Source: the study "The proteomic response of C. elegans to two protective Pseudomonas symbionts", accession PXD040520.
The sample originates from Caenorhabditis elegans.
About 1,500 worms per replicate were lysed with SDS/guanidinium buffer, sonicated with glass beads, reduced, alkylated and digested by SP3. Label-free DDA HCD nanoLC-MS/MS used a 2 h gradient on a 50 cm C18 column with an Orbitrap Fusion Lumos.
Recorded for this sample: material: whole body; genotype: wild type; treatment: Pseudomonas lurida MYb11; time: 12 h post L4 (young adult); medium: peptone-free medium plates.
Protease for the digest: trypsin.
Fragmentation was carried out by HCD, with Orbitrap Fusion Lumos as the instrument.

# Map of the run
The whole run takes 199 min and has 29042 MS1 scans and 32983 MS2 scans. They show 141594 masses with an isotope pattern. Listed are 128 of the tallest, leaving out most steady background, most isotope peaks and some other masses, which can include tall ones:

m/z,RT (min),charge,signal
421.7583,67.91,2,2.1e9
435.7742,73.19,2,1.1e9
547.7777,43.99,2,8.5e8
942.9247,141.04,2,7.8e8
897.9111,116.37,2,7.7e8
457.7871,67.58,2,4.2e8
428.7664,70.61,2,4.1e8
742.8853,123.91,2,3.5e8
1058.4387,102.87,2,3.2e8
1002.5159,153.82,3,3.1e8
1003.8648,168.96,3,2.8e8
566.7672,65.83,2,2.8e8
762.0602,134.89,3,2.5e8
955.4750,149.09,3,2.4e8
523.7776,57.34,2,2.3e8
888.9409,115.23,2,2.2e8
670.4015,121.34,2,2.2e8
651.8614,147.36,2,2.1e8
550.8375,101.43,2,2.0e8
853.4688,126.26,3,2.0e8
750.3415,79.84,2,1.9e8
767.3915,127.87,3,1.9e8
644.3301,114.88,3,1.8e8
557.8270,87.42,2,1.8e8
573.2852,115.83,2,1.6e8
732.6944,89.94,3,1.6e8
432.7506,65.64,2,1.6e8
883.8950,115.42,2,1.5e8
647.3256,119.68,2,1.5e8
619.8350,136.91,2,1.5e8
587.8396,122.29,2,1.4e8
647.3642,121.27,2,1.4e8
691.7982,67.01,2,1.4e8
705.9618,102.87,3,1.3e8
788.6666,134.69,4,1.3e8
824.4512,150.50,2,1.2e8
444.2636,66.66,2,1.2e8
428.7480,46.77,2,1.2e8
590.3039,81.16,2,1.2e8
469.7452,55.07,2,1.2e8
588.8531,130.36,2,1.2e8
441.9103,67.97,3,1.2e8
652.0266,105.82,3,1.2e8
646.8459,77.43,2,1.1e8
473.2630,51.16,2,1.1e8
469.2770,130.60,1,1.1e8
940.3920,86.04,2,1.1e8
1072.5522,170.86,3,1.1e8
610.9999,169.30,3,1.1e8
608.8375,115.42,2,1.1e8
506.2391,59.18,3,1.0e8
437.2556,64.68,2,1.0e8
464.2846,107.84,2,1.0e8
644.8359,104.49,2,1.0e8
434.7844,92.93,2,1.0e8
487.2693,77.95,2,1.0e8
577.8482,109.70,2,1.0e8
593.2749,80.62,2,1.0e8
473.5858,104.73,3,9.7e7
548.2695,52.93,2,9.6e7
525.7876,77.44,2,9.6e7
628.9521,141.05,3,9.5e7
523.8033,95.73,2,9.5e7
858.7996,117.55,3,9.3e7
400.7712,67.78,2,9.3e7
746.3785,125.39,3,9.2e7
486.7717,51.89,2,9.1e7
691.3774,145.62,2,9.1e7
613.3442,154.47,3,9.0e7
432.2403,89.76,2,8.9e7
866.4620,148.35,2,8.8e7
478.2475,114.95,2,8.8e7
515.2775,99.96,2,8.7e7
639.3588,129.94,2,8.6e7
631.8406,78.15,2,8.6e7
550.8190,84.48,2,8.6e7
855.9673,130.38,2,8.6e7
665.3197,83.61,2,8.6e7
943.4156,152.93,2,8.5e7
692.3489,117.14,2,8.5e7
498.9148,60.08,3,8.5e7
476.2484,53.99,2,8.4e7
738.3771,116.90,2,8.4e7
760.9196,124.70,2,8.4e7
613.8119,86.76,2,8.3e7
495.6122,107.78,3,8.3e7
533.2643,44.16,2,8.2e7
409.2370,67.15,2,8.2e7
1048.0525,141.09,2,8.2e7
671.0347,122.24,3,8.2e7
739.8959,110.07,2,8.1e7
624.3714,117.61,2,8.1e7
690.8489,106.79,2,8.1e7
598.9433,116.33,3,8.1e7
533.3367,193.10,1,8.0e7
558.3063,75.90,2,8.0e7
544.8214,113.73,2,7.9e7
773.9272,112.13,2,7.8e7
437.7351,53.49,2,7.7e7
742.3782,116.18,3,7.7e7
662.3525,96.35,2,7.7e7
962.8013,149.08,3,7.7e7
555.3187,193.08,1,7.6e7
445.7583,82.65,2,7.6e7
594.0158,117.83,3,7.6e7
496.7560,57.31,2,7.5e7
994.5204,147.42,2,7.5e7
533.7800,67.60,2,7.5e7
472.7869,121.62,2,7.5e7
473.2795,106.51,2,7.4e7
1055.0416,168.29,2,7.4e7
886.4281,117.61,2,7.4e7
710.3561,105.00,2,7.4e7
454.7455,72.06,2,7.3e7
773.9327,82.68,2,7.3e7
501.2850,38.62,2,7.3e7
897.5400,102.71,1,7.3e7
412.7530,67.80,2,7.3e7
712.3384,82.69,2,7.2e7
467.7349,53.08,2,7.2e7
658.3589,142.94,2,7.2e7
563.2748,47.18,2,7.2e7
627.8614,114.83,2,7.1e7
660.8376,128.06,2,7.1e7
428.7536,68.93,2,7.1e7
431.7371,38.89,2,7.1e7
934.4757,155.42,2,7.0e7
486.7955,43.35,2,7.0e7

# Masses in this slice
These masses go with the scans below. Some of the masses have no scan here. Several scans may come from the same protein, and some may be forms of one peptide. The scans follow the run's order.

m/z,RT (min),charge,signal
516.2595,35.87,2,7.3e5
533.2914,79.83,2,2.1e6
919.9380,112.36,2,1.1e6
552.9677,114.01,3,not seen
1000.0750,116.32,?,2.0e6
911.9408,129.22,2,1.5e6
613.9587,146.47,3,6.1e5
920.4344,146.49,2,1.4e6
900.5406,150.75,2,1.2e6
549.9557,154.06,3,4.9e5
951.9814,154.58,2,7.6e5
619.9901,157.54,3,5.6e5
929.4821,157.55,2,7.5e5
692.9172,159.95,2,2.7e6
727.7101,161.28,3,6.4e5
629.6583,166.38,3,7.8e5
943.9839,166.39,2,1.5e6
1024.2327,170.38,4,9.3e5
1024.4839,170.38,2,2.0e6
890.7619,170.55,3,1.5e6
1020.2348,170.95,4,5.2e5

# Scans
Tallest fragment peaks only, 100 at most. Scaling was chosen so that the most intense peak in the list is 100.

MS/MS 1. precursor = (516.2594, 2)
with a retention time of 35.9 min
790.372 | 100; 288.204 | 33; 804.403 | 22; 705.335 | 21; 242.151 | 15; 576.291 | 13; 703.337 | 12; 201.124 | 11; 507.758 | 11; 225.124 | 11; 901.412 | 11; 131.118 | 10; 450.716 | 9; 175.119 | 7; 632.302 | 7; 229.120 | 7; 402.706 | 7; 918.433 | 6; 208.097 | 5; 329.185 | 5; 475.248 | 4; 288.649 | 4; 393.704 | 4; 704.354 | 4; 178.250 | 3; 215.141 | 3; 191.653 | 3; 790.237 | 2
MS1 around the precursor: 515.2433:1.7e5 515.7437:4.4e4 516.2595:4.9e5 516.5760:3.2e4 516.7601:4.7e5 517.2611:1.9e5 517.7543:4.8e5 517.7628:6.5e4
Suggested sequence: LQSADNDIR, 99%
Source protein: Importin N-terminal domain-containing protein (imb-3, Q9N5V3)
Peak labels: 175.119 = y1 | 201.124 = DI-28 internal | 225.124 = b2-17 | 229.120 = DI internal | 242.151 = b2 | 288.204 = y2 | 329.185 = b3 | 450.716 = y8-18^2 | 632.302 = y5 | 703.337 = y6 | 790.372 = y7 | 901.412 = y8-17 | 918.433 = y8

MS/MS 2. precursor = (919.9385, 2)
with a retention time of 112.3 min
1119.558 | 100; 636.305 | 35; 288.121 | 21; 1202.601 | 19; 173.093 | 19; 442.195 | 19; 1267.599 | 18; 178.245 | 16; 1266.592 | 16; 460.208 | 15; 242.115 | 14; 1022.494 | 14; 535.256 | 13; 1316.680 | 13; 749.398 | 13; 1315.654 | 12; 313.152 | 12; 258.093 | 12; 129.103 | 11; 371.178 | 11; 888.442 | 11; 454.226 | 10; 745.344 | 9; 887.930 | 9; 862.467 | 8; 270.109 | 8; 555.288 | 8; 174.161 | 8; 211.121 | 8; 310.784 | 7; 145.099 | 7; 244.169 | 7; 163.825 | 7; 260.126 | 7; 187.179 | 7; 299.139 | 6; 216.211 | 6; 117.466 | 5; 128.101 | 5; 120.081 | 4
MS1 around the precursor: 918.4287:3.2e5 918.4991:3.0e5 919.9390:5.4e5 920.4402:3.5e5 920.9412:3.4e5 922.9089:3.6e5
Suggested sequence: TASAEIM(ox)PC(cam)LLTC(cam)VEK, 99%
Source protein: Importin N-terminal domain-containing protein (imb-3, Q9N5V3)
Peak labels: 129.103 = y1-18 | 145.099 = a2 | 173.093 = b2 | 242.115 = b3-18 | 258.093 = PC(cam) internal | 260.126 = b3 | 270.109 = SAE-18 internal | 288.121 = SAE internal | 313.152 = b4-18 | 371.178 = PC(cam)L internal | 442.195 = b5-18 | 460.208 = b5 | 535.256 = y4 | 555.288 = b6-18 | 636.305 = y5 | 745.344 = PC(cam)LLTC(cam) internal | 749.398 = y6 | 862.467 = y7 | 1022.494 = y8 | 1119.558 = y9 | 1202.601 = y10-64 | 1266.592 = y10 | 1267.599 = y10 isotope

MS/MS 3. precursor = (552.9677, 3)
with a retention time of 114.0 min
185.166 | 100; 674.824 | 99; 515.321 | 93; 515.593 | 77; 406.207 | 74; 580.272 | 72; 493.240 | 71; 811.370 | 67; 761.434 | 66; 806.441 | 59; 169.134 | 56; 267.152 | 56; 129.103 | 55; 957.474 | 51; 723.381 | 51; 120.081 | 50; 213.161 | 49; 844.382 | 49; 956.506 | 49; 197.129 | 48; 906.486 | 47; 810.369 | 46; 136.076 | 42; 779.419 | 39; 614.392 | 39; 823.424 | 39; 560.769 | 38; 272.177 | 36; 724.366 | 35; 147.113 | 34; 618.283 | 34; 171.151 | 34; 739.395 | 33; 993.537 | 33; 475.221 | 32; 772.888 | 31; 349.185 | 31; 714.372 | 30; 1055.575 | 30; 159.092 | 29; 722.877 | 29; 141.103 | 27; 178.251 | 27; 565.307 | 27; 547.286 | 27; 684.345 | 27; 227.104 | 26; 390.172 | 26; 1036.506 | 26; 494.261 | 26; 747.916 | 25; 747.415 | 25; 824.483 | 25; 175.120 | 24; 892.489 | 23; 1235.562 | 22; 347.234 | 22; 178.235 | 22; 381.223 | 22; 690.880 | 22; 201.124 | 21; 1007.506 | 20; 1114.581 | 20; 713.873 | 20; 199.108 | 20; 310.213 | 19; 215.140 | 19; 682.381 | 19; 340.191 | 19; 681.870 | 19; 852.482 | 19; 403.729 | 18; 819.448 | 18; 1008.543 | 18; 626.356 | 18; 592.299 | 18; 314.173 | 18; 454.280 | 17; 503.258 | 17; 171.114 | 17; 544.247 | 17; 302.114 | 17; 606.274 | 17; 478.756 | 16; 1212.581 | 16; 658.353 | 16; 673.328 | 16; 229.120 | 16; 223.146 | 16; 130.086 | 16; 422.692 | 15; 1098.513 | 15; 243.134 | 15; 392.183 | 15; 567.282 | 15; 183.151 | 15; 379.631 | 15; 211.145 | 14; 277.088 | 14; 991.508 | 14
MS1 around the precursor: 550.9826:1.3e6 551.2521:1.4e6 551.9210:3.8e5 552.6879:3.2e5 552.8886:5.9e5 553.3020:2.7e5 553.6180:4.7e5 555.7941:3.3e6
Suggested sequence: VLEM(ox)IVHETELSIK, 90%
Source protein: Importin N-terminal domain-containing protein (imb-3, Q9N5V3)
Peak labels: 129.103 = y1-18 | 130.086 = y1-17 | 147.113 = y1 | 185.166 = a2 | 213.161 = b2 | 347.234 = y3 | 478.756 = y8^2 | 547.286 = parent-17^3 | 626.356 = y11-64^2 | 658.353 = y11^2 | 690.880 = y12-64^2 | 713.873 = y12-18^2 | 714.372 = y12-18^2 isotope | 722.877 = y12^2 | 747.415 = y13-64^2 | 747.916 = y13-64^2 isotope | 779.419 = y13^2 | 819.448 = y7 | 956.506 = y8 | 1055.575 = y9
Probably co-isolated: IWDLEDKKEIEELKPEIASSGSSR, 5+, precursor 552.69. Ions: 175.120 = y1 | 349.185 = y3 | 406.207 = y4 | 493.240 = y5 | 580.272 = y6

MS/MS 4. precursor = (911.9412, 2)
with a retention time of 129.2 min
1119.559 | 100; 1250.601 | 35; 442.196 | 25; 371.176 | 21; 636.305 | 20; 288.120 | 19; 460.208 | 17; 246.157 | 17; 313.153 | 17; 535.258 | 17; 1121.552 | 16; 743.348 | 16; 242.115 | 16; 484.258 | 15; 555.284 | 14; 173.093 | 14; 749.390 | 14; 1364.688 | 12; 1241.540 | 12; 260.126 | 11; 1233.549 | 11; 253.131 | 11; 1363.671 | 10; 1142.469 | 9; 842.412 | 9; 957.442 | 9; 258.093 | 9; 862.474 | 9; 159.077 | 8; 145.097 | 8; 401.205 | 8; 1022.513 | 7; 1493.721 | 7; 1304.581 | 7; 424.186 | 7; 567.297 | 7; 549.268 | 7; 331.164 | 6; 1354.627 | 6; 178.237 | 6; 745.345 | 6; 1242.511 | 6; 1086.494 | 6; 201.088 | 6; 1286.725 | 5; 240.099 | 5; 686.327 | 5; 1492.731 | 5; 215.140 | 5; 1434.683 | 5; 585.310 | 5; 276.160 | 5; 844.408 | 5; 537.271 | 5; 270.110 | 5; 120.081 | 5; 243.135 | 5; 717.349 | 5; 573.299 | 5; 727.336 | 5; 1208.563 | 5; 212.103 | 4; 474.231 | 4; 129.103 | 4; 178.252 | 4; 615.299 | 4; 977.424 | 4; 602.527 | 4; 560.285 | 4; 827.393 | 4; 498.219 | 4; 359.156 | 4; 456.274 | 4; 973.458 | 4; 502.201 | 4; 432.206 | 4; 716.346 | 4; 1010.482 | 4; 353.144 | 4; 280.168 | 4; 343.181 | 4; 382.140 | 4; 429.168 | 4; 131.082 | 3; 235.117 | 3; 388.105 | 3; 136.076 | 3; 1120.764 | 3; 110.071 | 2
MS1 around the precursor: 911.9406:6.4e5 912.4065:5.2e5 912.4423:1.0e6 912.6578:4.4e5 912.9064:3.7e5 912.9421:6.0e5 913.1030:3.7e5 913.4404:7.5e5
Against scan 2, the neutral mass is about 15.99 Da lighter. Shared peaks include that scan's b3, b5, y4, y5, y6, y7, y8 and y9. Shifted by that mass: that scan's y10 to 1250.601.
Suggested sequence: TASAEIMPC(cam)LLTC(cam)VEK, 99%
Source protein: Importin N-terminal domain-containing protein (imb-3, Q9N5V3)
Peak labels: 129.103 = y1-18 | 131.082 = AS-28 internal | 145.097 = a2 | 159.077 = AS internal | 173.093 = b2 | 201.088 = AE internal | 215.140 = LT internal | 242.115 = b3-18 | 243.135 = EI internal | 258.093 = PC(cam) internal | 260.126 = b3 | 270.110 = SAE-18 internal | 276.160 = y2 | 288.120 = SAE internal | 313.153 = b4-18 | 331.164 = b4 | 359.156 = ASAE internal | 371.176 = PC(cam)L internal | 401.205 = SAEI internal | 442.196 = b5-18 | 460.208 = b5 | 535.258 = y4 | 555.284 = b6-18 | 560.285 = y9^2 | 585.310 = PC(cam)LLT internal | 636.305 = y5 | 686.327 = b7-18 | 745.345 = PC(cam)LLTC(cam) internal | 749.390 = y6 | 862.474 = y7 | 1022.513 = y8 | 1119.559 = y9 | 1250.601 = y10 | 1492.731 = y12

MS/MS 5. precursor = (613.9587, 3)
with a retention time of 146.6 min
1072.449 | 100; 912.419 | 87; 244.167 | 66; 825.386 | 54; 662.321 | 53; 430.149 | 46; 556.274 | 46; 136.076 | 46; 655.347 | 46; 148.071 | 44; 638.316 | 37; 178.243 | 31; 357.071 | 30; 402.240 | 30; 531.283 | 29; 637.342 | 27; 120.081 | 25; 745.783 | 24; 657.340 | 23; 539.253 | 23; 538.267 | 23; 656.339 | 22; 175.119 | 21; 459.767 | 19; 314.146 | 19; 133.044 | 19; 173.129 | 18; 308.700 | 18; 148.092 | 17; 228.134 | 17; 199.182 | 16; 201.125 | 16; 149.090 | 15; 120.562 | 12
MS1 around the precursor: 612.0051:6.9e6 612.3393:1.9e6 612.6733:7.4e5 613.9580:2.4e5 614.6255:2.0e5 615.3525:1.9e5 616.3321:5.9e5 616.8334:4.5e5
Suggested sequence: QNAIEVIC(cam)SYMESAPK, 99%
Source protein: Importin N-terminal domain-containing protein (imb-3, Q9N5V3)
Peak labels: 133.044 = imm. C(cam) | 136.076 = imm. Y | 244.167 = y2 | 314.146 = b3 | 402.240 = y4 | 531.283 = y5 | 538.267 = b5-18 | 539.253 = b5-17 | 556.274 = b5 | 637.342 = b6-18 | 638.316 = b6-17 | 655.347 = b6 | 662.321 = y6 | 825.386 = y7 | 912.419 = y8 | 1072.449 = y9

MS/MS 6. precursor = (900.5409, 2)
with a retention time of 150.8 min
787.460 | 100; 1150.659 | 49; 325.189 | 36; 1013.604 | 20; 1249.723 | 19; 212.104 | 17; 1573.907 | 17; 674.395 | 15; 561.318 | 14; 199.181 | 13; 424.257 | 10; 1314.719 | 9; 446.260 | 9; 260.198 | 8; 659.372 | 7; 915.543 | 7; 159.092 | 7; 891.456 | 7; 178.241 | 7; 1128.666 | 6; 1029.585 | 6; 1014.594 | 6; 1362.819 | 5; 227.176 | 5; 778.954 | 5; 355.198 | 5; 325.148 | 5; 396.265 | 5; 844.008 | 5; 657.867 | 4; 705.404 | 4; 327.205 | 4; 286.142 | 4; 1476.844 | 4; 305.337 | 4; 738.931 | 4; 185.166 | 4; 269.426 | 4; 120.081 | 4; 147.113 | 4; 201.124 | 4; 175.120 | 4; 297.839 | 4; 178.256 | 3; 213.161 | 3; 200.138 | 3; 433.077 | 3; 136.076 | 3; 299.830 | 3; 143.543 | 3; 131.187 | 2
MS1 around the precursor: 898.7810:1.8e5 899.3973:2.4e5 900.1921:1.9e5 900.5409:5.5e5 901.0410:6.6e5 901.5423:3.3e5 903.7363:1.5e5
Suggested sequence: LIPNLVHILQNVGELK, 99%
Source protein: Importin N-terminal domain-containing protein (imb-3, Q9N5V3)
Peak labels: 147.113 = y1 | 185.166 = LV-28 internal | 199.181 = a2 | 212.104 = PN internal | 213.161 = LV internal | 227.176 = b2 | 260.198 = y2 | 286.142 = VGE internal | 325.189 = IPN internal | 327.205 = NLV internal | 424.257 = PNLV internal | 446.260 = y4 | 561.318 = PNLVH internal | 659.372 = y6 | 674.395 = PNLVHI internal | 738.931 = y13^2 | 778.954 = y14-17^2 | 787.460 = y14^2 | 844.008 = y15^2 | 1013.604 = y9 | 1150.659 = y10 | 1249.723 = y11 | 1362.819 = y12 | 1476.844 = y13 | 1573.907 = y14

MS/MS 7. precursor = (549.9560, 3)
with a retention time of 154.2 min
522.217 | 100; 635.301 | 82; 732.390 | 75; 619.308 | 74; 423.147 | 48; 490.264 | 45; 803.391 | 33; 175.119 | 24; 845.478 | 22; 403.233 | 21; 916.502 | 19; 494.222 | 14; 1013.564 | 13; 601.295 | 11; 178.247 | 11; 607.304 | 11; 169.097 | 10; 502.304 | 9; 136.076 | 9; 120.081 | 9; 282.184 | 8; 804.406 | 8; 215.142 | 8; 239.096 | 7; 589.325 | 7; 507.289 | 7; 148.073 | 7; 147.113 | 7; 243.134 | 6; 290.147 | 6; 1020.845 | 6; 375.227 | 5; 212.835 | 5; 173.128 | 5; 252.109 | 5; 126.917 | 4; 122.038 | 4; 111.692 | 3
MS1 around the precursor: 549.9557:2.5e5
Suggested sequence: C(pyrocam)HAAVIPALLESLDR, 70%
Source protein: Importin N-terminal domain-containing protein (imb-3, Q9N5V3), if the peptide is right
Peak labels: 169.097 = PA internal | 175.119 = y1 | 215.142 = LE-28 internal | 243.134 = LE internal | 282.184 = IPA internal | 290.147 = y2 | 403.233 = y3 | 423.147 = b4 | 490.264 = y4 | 494.222 = a5 | 507.289 = y9^2 | 522.217 = b5 | 601.295 = y5-18 | 607.304 = a6 | 619.308 = y5 | 635.301 = b6 | 732.390 = y6 | 803.391 = b8 | 845.478 = y7 | 1013.564 = y9

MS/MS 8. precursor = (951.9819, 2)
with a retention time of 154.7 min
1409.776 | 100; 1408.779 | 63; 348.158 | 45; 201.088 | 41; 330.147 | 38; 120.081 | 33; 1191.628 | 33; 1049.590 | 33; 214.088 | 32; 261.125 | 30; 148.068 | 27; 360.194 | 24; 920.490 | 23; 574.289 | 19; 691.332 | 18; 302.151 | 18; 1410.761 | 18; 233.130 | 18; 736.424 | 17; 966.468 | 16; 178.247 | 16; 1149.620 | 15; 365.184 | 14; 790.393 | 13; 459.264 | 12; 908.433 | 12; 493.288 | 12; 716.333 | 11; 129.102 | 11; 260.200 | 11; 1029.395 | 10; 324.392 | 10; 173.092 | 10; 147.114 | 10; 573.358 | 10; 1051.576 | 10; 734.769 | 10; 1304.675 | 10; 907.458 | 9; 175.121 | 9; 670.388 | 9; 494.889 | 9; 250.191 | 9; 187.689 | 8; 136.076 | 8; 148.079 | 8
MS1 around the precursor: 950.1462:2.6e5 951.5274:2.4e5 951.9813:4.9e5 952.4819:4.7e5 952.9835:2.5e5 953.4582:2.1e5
Suggested sequence: EAFM(ox)PYVVDVYELAIK, 99%
Source protein: Importin N-terminal domain-containing protein (imb-3, Q9N5V3)
Peak labels: 120.081 = imm. F | 129.102 = y1-18 | 136.076 = imm. Y | 147.114 = y1 | 173.092 = a2 | 201.088 = b2 | 260.200 = y2 | 330.147 = b3-18 | 348.158 = b3 | 360.194 = PYV internal | 459.264 = PYVV internal | 573.358 = y5 | 574.289 = PYVVD internal | 736.424 = y6 | 1049.590 = y9 | 1408.779 = y12 | 1409.776 = y12 isotope

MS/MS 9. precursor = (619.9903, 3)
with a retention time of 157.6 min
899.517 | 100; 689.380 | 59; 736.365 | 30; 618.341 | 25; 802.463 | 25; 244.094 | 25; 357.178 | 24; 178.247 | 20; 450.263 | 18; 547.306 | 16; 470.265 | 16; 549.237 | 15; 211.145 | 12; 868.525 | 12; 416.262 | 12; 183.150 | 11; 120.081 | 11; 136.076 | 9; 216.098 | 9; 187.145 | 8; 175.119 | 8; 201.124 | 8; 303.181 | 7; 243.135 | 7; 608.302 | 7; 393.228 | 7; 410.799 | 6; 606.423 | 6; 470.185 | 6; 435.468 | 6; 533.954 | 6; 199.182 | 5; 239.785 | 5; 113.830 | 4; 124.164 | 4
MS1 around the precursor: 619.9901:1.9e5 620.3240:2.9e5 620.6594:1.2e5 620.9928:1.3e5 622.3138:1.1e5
Suggested sequence: NEILSC(cam)LEPLAAMIQR, 99%
Source protein: Importin N-terminal domain-containing protein (imb-3, Q9N5V3)
Peak labels: 175.119 = y1 | 183.150 = PL-28 internal | 201.124 = LS internal | 211.145 = PL internal | 216.098 = a2 | 243.135 = EI internal | 244.094 = b2 | 303.181 = y2 | 357.178 = b3 | 393.228 = y7-17^2 | 416.262 = y3 | 450.263 = y8^2 | 470.265 = b4 | 547.306 = y4 | 618.341 = y5 | 689.380 = y6 | 802.463 = y7 | 899.517 = y8

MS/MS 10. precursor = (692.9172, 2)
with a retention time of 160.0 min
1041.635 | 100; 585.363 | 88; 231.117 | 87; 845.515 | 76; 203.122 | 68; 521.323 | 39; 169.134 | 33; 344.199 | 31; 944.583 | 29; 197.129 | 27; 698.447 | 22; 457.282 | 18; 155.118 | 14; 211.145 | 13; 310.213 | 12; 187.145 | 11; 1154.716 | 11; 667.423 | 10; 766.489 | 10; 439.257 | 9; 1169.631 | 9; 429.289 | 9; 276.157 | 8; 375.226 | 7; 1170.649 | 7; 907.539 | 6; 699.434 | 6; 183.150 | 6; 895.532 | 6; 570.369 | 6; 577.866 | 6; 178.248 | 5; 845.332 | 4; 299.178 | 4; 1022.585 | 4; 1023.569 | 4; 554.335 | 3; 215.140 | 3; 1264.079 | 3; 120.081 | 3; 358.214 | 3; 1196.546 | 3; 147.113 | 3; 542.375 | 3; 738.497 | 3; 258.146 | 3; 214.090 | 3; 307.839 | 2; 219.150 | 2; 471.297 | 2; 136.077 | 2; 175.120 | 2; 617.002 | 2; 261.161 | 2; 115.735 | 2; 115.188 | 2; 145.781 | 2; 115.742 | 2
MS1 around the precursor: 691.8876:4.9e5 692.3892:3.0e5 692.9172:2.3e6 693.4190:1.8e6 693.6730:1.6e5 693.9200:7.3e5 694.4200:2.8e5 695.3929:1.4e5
Suggested sequence: VMLPVFLPLVEK, 99%
Source protein: Importin N-terminal domain-containing protein (imb-3, Q9N5V3)
Peak labels: 120.081 = imm. F | 147.113 = y1 | 169.134 = PV-28 internal | 183.150 = LP-28 internal | 197.129 = PV internal | 203.122 = a2 | 211.145 = LP internal | 231.117 = b2 | 258.146 = y2-18 | 261.161 = FL internal | 276.157 = y2 | 310.213 = LPV internal | 344.199 = b3 | 358.214 = FLP internal | 375.226 = y3 | 439.257 = PLVE internal | 457.282 = LPVF internal | 471.297 = FLPL internal | 521.323 = y9^2 | 554.335 = PVFLP internal | 577.866 = y10^2 | 585.363 = y5 | 667.423 = PVFLPL internal | 698.447 = y6 | 845.515 = y7 | 944.583 = y8 | 1041.635 = y9 | 1154.716 = y10

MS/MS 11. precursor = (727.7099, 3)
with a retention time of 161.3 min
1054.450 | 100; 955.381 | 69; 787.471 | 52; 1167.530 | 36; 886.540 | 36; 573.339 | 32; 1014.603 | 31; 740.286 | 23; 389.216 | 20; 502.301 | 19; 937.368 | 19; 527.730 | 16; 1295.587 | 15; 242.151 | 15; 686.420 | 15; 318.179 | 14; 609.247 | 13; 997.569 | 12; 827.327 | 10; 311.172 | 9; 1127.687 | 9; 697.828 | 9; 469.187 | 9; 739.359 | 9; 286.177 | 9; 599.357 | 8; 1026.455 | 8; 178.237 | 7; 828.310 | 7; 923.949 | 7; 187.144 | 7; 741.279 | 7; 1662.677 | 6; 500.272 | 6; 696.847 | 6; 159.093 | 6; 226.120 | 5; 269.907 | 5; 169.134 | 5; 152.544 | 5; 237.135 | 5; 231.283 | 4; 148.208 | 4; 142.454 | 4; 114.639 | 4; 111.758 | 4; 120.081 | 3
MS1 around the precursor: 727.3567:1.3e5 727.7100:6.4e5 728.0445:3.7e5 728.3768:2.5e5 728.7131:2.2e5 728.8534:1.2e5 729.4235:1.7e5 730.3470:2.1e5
Suggested sequence: C(cam)LN(-nh3)THMSQVLQVTLAIAGNK, 70%
Source protein: Importin N-terminal domain-containing protein (imb-3, Q9N5V3), if the peptide is right
Peak labels: 242.151 = LQ internal | 286.177 = TLA internal | 318.179 = y3 | 389.216 = y4 | 469.187 = b8-18^2 | 502.301 = y5 | 527.730 = b9^2 | 573.339 = y6 | 609.247 = b5 | 686.420 = y7 | 697.828 = b12^2 | 739.359 = b13-18^2 | 740.286 = b6 | 787.471 = y8 | 827.327 = b7 | 886.540 = y9 | 937.368 = b8-18 | 955.381 = b8 | 997.569 = y10-17 | 1014.603 = y10 | 1026.455 = a9 | 1054.450 = b9 | 1127.687 = y11 | 1167.530 = b10 | 1295.587 = b11

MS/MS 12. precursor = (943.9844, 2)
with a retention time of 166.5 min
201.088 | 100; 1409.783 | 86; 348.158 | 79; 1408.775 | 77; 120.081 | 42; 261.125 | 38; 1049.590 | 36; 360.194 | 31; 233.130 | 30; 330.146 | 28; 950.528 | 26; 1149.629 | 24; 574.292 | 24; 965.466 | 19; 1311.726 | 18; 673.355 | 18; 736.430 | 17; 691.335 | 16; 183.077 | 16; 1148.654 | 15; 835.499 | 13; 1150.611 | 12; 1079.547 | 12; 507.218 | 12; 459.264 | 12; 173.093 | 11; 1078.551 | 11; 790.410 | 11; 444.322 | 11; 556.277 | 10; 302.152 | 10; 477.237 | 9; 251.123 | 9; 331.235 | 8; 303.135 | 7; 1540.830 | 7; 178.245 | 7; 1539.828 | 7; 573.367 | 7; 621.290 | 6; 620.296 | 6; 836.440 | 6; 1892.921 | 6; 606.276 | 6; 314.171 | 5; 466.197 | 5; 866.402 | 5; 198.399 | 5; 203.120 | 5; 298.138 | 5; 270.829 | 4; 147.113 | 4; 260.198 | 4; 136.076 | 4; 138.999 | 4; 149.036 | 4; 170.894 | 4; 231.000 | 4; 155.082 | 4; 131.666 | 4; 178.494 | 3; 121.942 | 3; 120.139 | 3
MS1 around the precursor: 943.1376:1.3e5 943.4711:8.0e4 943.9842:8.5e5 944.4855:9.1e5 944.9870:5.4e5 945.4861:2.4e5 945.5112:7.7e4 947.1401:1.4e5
Compared with scan 8, the neutral mass is about 15.99 Da lighter. The peaks in common include scan 8's b2, b3, y1, y2, y5, y6, y9 and y12.
Suggested sequence: EAFMPYVVDVYELAIK, 99%
Source protein: Importin N-terminal domain-containing protein (imb-3, Q9N5V3)
Peak labels: 120.081 = imm. F | 136.076 = imm. Y | 147.113 = y1 | 173.093 = a2 | 183.077 = b2-18 | 201.088 = b2 | 233.130 = PY-28 internal | 260.198 = y2 | 261.125 = PY internal | 314.171 = VVD internal | 330.146 = b3-18 | 331.235 = y3 | 348.158 = b3 | 360.194 = PYV internal | 444.322 = y4 | 459.264 = PYVV internal | 477.237 = YVVD internal | 573.367 = y5 | 574.292 = PYVVD internal | 673.355 = PYVVDV internal | 736.430 = y6 | 835.499 = y7 | 950.528 = y8 | 1049.590 = y9 | 1148.654 = y10 | 1311.726 = y11 | 1408.775 = y12 | 1409.783 = y12 isotope | 1539.828 = y13 | 1540.830 = y13 isotope

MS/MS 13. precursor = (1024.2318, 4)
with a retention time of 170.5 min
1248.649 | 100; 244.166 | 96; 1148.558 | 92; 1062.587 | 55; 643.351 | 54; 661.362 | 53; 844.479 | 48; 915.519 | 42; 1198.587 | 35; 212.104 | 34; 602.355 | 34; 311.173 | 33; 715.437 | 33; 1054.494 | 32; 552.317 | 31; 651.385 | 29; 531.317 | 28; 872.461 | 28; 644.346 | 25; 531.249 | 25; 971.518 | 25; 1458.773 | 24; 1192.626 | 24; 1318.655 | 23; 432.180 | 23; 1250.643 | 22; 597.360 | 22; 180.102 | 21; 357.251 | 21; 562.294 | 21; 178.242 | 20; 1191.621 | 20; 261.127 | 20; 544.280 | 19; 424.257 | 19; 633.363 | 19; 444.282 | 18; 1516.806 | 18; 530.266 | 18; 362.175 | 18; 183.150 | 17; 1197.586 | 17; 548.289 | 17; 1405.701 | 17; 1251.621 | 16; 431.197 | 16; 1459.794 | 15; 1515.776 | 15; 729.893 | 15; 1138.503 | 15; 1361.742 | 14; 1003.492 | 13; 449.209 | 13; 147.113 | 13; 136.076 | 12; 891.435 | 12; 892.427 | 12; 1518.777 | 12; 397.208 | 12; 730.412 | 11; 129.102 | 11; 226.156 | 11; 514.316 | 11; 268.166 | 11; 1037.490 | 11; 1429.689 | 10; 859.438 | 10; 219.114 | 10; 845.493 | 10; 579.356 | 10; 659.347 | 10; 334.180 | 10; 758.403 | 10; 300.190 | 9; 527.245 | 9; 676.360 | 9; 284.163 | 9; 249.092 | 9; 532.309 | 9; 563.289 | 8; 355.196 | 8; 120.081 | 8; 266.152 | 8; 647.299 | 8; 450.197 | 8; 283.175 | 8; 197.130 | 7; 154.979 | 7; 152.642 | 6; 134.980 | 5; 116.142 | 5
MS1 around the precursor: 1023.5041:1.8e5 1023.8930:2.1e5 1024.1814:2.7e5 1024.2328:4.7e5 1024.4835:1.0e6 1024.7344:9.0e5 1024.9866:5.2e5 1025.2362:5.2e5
Suggested sequence: LM(ox)TSLVPNVLQVC(cam)NETSDEDDSDGPLGEFAELASSLPK, 99%
Source protein: Importin N-terminal domain-containing protein (imb-3, Q9N5V3)
Peak labels: 120.081 = imm. F | 129.102 = y1-18 | 147.113 = y1 | 197.130 = b2-64 | 212.104 = PN internal | 219.114 = FA internal | 226.156 = y2-18 | 244.166 = y2 | 249.092 = M(ox)T internal | 261.127 = b2 | 268.166 = GPL internal | 300.190 = SLV internal | 311.173 = VPN internal | 334.180 = a3 | 357.251 = y3 | 362.175 = b3 | 397.208 = PLGE internal | 424.257 = LVPN internal | 431.197 = b4-18 | 444.282 = y4 | 449.209 = b4 | 531.317 = y5 | 544.280 = b5-18 | 552.317 = PNVLQ internal | 562.294 = b5 | 597.360 = b6-64 | 602.355 = y6 | 633.363 = a6 | 643.351 = b6-18 | 651.385 = PNVLQV internal | 661.362 = b6 | 715.437 = y7 | 729.893 = y14^2 | 758.403 = b7 | 844.479 = y8 | 859.438 = y17^2 | 872.461 = b8 | 915.519 = y9 | 971.518 = b9 | 1062.587 = y10 | 1191.621 = y11 | 1192.626 = y11 isotope | 1248.649 = y12 | 1361.742 = y13 | 1458.773 = y14

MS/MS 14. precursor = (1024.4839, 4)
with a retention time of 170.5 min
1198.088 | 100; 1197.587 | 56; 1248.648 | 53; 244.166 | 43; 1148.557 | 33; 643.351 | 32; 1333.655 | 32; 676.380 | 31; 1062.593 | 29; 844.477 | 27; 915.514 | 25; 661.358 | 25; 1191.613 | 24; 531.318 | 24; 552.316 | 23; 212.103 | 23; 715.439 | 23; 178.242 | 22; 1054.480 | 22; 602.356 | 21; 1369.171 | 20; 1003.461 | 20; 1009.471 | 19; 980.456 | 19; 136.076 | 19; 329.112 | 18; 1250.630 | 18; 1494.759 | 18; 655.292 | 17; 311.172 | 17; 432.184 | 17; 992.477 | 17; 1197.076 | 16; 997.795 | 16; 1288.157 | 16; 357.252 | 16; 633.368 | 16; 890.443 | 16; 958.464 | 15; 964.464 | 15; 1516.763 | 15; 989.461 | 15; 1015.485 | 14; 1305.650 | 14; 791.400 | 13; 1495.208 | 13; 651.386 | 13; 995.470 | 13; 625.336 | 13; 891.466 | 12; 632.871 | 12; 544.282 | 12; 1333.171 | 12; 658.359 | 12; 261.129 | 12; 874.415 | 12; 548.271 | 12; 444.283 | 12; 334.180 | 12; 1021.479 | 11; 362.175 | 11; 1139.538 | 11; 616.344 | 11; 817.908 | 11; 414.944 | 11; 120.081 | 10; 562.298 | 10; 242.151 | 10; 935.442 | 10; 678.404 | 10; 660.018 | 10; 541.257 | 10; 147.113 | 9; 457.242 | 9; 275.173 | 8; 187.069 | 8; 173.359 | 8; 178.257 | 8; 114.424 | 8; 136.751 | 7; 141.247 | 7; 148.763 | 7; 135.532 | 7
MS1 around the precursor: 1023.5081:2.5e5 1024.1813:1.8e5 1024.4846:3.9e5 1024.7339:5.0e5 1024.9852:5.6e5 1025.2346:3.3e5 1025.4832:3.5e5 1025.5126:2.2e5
Suggested sequence: LM(ox)TSLVPNVLQVC(cam)NETSDEDDSDGPLGEFAELASSLPK isolated at M+1, 90%
Source protein: Importin N-terminal domain-containing protein (imb-3, Q9N5V3)
Peak labels: 120.081 = imm. F | 147.113 = y1 | 244.166 = y2 | 261.129 = b2 | 311.172 = VPN internal | 334.180 = a3 | 357.252 = y3 | 362.175 = b3 | 444.283 = y4 | 531.318 = y5 | 544.282 = b5-18 | 552.316 = PNVLQ internal | 562.298 = b5 | 602.356 = y6 | 633.368 = a6 | 643.351 = b6-18 | 651.386 = PNVLQV internal | 661.358 = b6 | 715.439 = y7 | 844.477 = y8 | 915.514 = y9 | 1062.593 = y10 | 1191.613 = y11 | 1248.648 = y12

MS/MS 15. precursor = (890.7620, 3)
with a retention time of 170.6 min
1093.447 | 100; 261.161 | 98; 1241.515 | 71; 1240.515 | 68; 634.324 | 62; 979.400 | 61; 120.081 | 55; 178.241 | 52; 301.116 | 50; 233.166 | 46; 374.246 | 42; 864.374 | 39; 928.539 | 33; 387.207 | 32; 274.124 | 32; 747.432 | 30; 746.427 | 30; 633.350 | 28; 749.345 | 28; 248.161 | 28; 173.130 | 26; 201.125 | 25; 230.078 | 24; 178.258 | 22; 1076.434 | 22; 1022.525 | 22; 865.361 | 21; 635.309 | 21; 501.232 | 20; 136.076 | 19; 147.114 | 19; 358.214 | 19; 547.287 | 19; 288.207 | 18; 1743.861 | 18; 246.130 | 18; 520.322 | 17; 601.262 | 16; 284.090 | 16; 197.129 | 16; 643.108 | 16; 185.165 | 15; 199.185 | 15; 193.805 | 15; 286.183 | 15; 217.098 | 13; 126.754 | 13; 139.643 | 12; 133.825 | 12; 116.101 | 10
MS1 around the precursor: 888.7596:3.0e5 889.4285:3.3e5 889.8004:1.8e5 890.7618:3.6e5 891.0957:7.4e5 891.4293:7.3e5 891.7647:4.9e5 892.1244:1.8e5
Suggested sequence: IFLVC(cam)LLSIANDAFNDDDSGNQTK, 99%
Source protein: Importin N-terminal domain-containing protein (imb-3, Q9N5V3)
Peak labels: 120.081 = imm. F | 147.114 = y1 | 173.130 = LS-28 internal | 201.125 = LS internal | 230.078 = ND internal | 233.166 = a2 | 246.130 = C(cam)L-28 internal | 248.161 = y2 | 261.161 = b2 | 274.124 = C(cam)L internal | 301.116 = AND internal | 358.214 = y3-18 | 374.246 = b3 | 387.207 = C(cam)LL internal | 547.287 = y5 | 633.350 = b5 | 634.324 = y6 | 746.427 = b6 | 749.345 = y7 | 864.374 = y8 | 928.539 = b8-18 | 979.400 = y9 | 1093.447 = y10 | 1240.515 = y11 | 1241.515 = y11 isotope

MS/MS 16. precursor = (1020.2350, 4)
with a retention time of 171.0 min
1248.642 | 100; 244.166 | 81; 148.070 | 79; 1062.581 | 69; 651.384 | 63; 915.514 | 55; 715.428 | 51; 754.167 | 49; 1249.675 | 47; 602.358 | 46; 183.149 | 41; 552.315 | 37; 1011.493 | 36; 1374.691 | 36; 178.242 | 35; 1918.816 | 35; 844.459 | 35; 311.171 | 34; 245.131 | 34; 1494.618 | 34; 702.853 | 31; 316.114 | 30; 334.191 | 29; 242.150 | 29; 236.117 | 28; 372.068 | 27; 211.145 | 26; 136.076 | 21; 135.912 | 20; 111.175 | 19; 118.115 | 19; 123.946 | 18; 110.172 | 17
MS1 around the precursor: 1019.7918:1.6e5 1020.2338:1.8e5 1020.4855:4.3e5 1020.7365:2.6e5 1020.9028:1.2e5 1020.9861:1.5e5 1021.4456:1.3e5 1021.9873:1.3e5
Against scan 13, the neutral mass is about 15.99 Da lighter. Recurring here: that scan's y2, y6, y7, y9, y10 and y12.
Suggested sequence: LMTSLVPNVLQVC(cam)NETSDEDDSDGPLGEFAELASSLPK, 60%
Source protein: Importin N-terminal domain-containing protein (imb-3, Q9N5V3), if the peptide is right
Peak labels: 244.166 = y2 | 245.131 = b2 | 311.171 = VPN internal | 552.315 = PNVLQ internal | 602.358 = y6 | 651.384 = PNVLQV internal | 715.428 = y7 | 915.514 = y9 | 1062.581 = y10 | 1248.642 = y12

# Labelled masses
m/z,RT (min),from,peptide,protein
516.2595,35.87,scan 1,LQSADNDIR,imb-3
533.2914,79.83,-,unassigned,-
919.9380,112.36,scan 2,TASAEIM(ox)PC(cam)LLTC(cam)VEK,imb-3
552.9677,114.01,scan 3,VLEM(ox)IVHETELSIK,imb-3
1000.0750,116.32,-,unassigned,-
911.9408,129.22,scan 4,TASAEIMPC(cam)LLTC(cam)VEK,imb-3
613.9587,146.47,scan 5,QNAIEVIC(cam)SYMESAPK,imb-3
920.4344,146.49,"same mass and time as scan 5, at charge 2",QNAIEVIC(cam)SYMESAPK,imb-3
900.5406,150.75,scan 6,LIPNLVHILQNVGELK,imb-3
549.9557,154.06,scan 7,C(pyrocam)HAAVIPALLESLDR (uncertain),"imb-3, if the peptide is right"
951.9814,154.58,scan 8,EAFM(ox)PYVVDVYELAIK,imb-3
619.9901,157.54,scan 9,NEILSC(cam)LEPLAAMIQR,imb-3
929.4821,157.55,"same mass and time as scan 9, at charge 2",NEILSC(cam)LEPLAAMIQR,imb-3
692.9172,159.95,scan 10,VMLPVFLPLVEK,imb-3
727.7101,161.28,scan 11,C(cam)LN(-nh3)THMSQVLQVTLAIAGNK (uncertain),"imb-3, if the peptide is right"
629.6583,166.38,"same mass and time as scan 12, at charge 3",EAFMPYVVDVYELAIK,imb-3
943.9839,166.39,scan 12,EAFMPYVVDVYELAIK,imb-3
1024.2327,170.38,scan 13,LM(ox)TSLVPNVLQVC(cam)NETSDEDDSDGPLGEFAELASSLPK,imb-3
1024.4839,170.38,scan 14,LM(ox)TSLVPNVLQVC(cam)NETSDEDDSDGPLGEFAELASSLPK isolated at M+1,imb-3
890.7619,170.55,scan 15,IFLVC(cam)LLSIANDAFNDDDSGNQTK,imb-3
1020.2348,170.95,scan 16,LMTSLVPNVLQVC(cam)NETSDEDDSDGPLGEFAELASSLPK (uncertain),"imb-3, if the peptide is right"

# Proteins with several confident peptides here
- Scans 1, 2, 3, 4, 5, 6, 8, 9, 10, 12, 13, 14 and 15: 10 peptides of Importin N-terminal domain-containing protein (imb-3, Q9N5V3). These scans cover residues 13-21, 88-101, 207-244, 272-287, 351-362, 531-546, 684-699, 711-726, 933-948 and 1031-1054 of its 1092 residues. Scans 7, 11 and 16 may belong here too.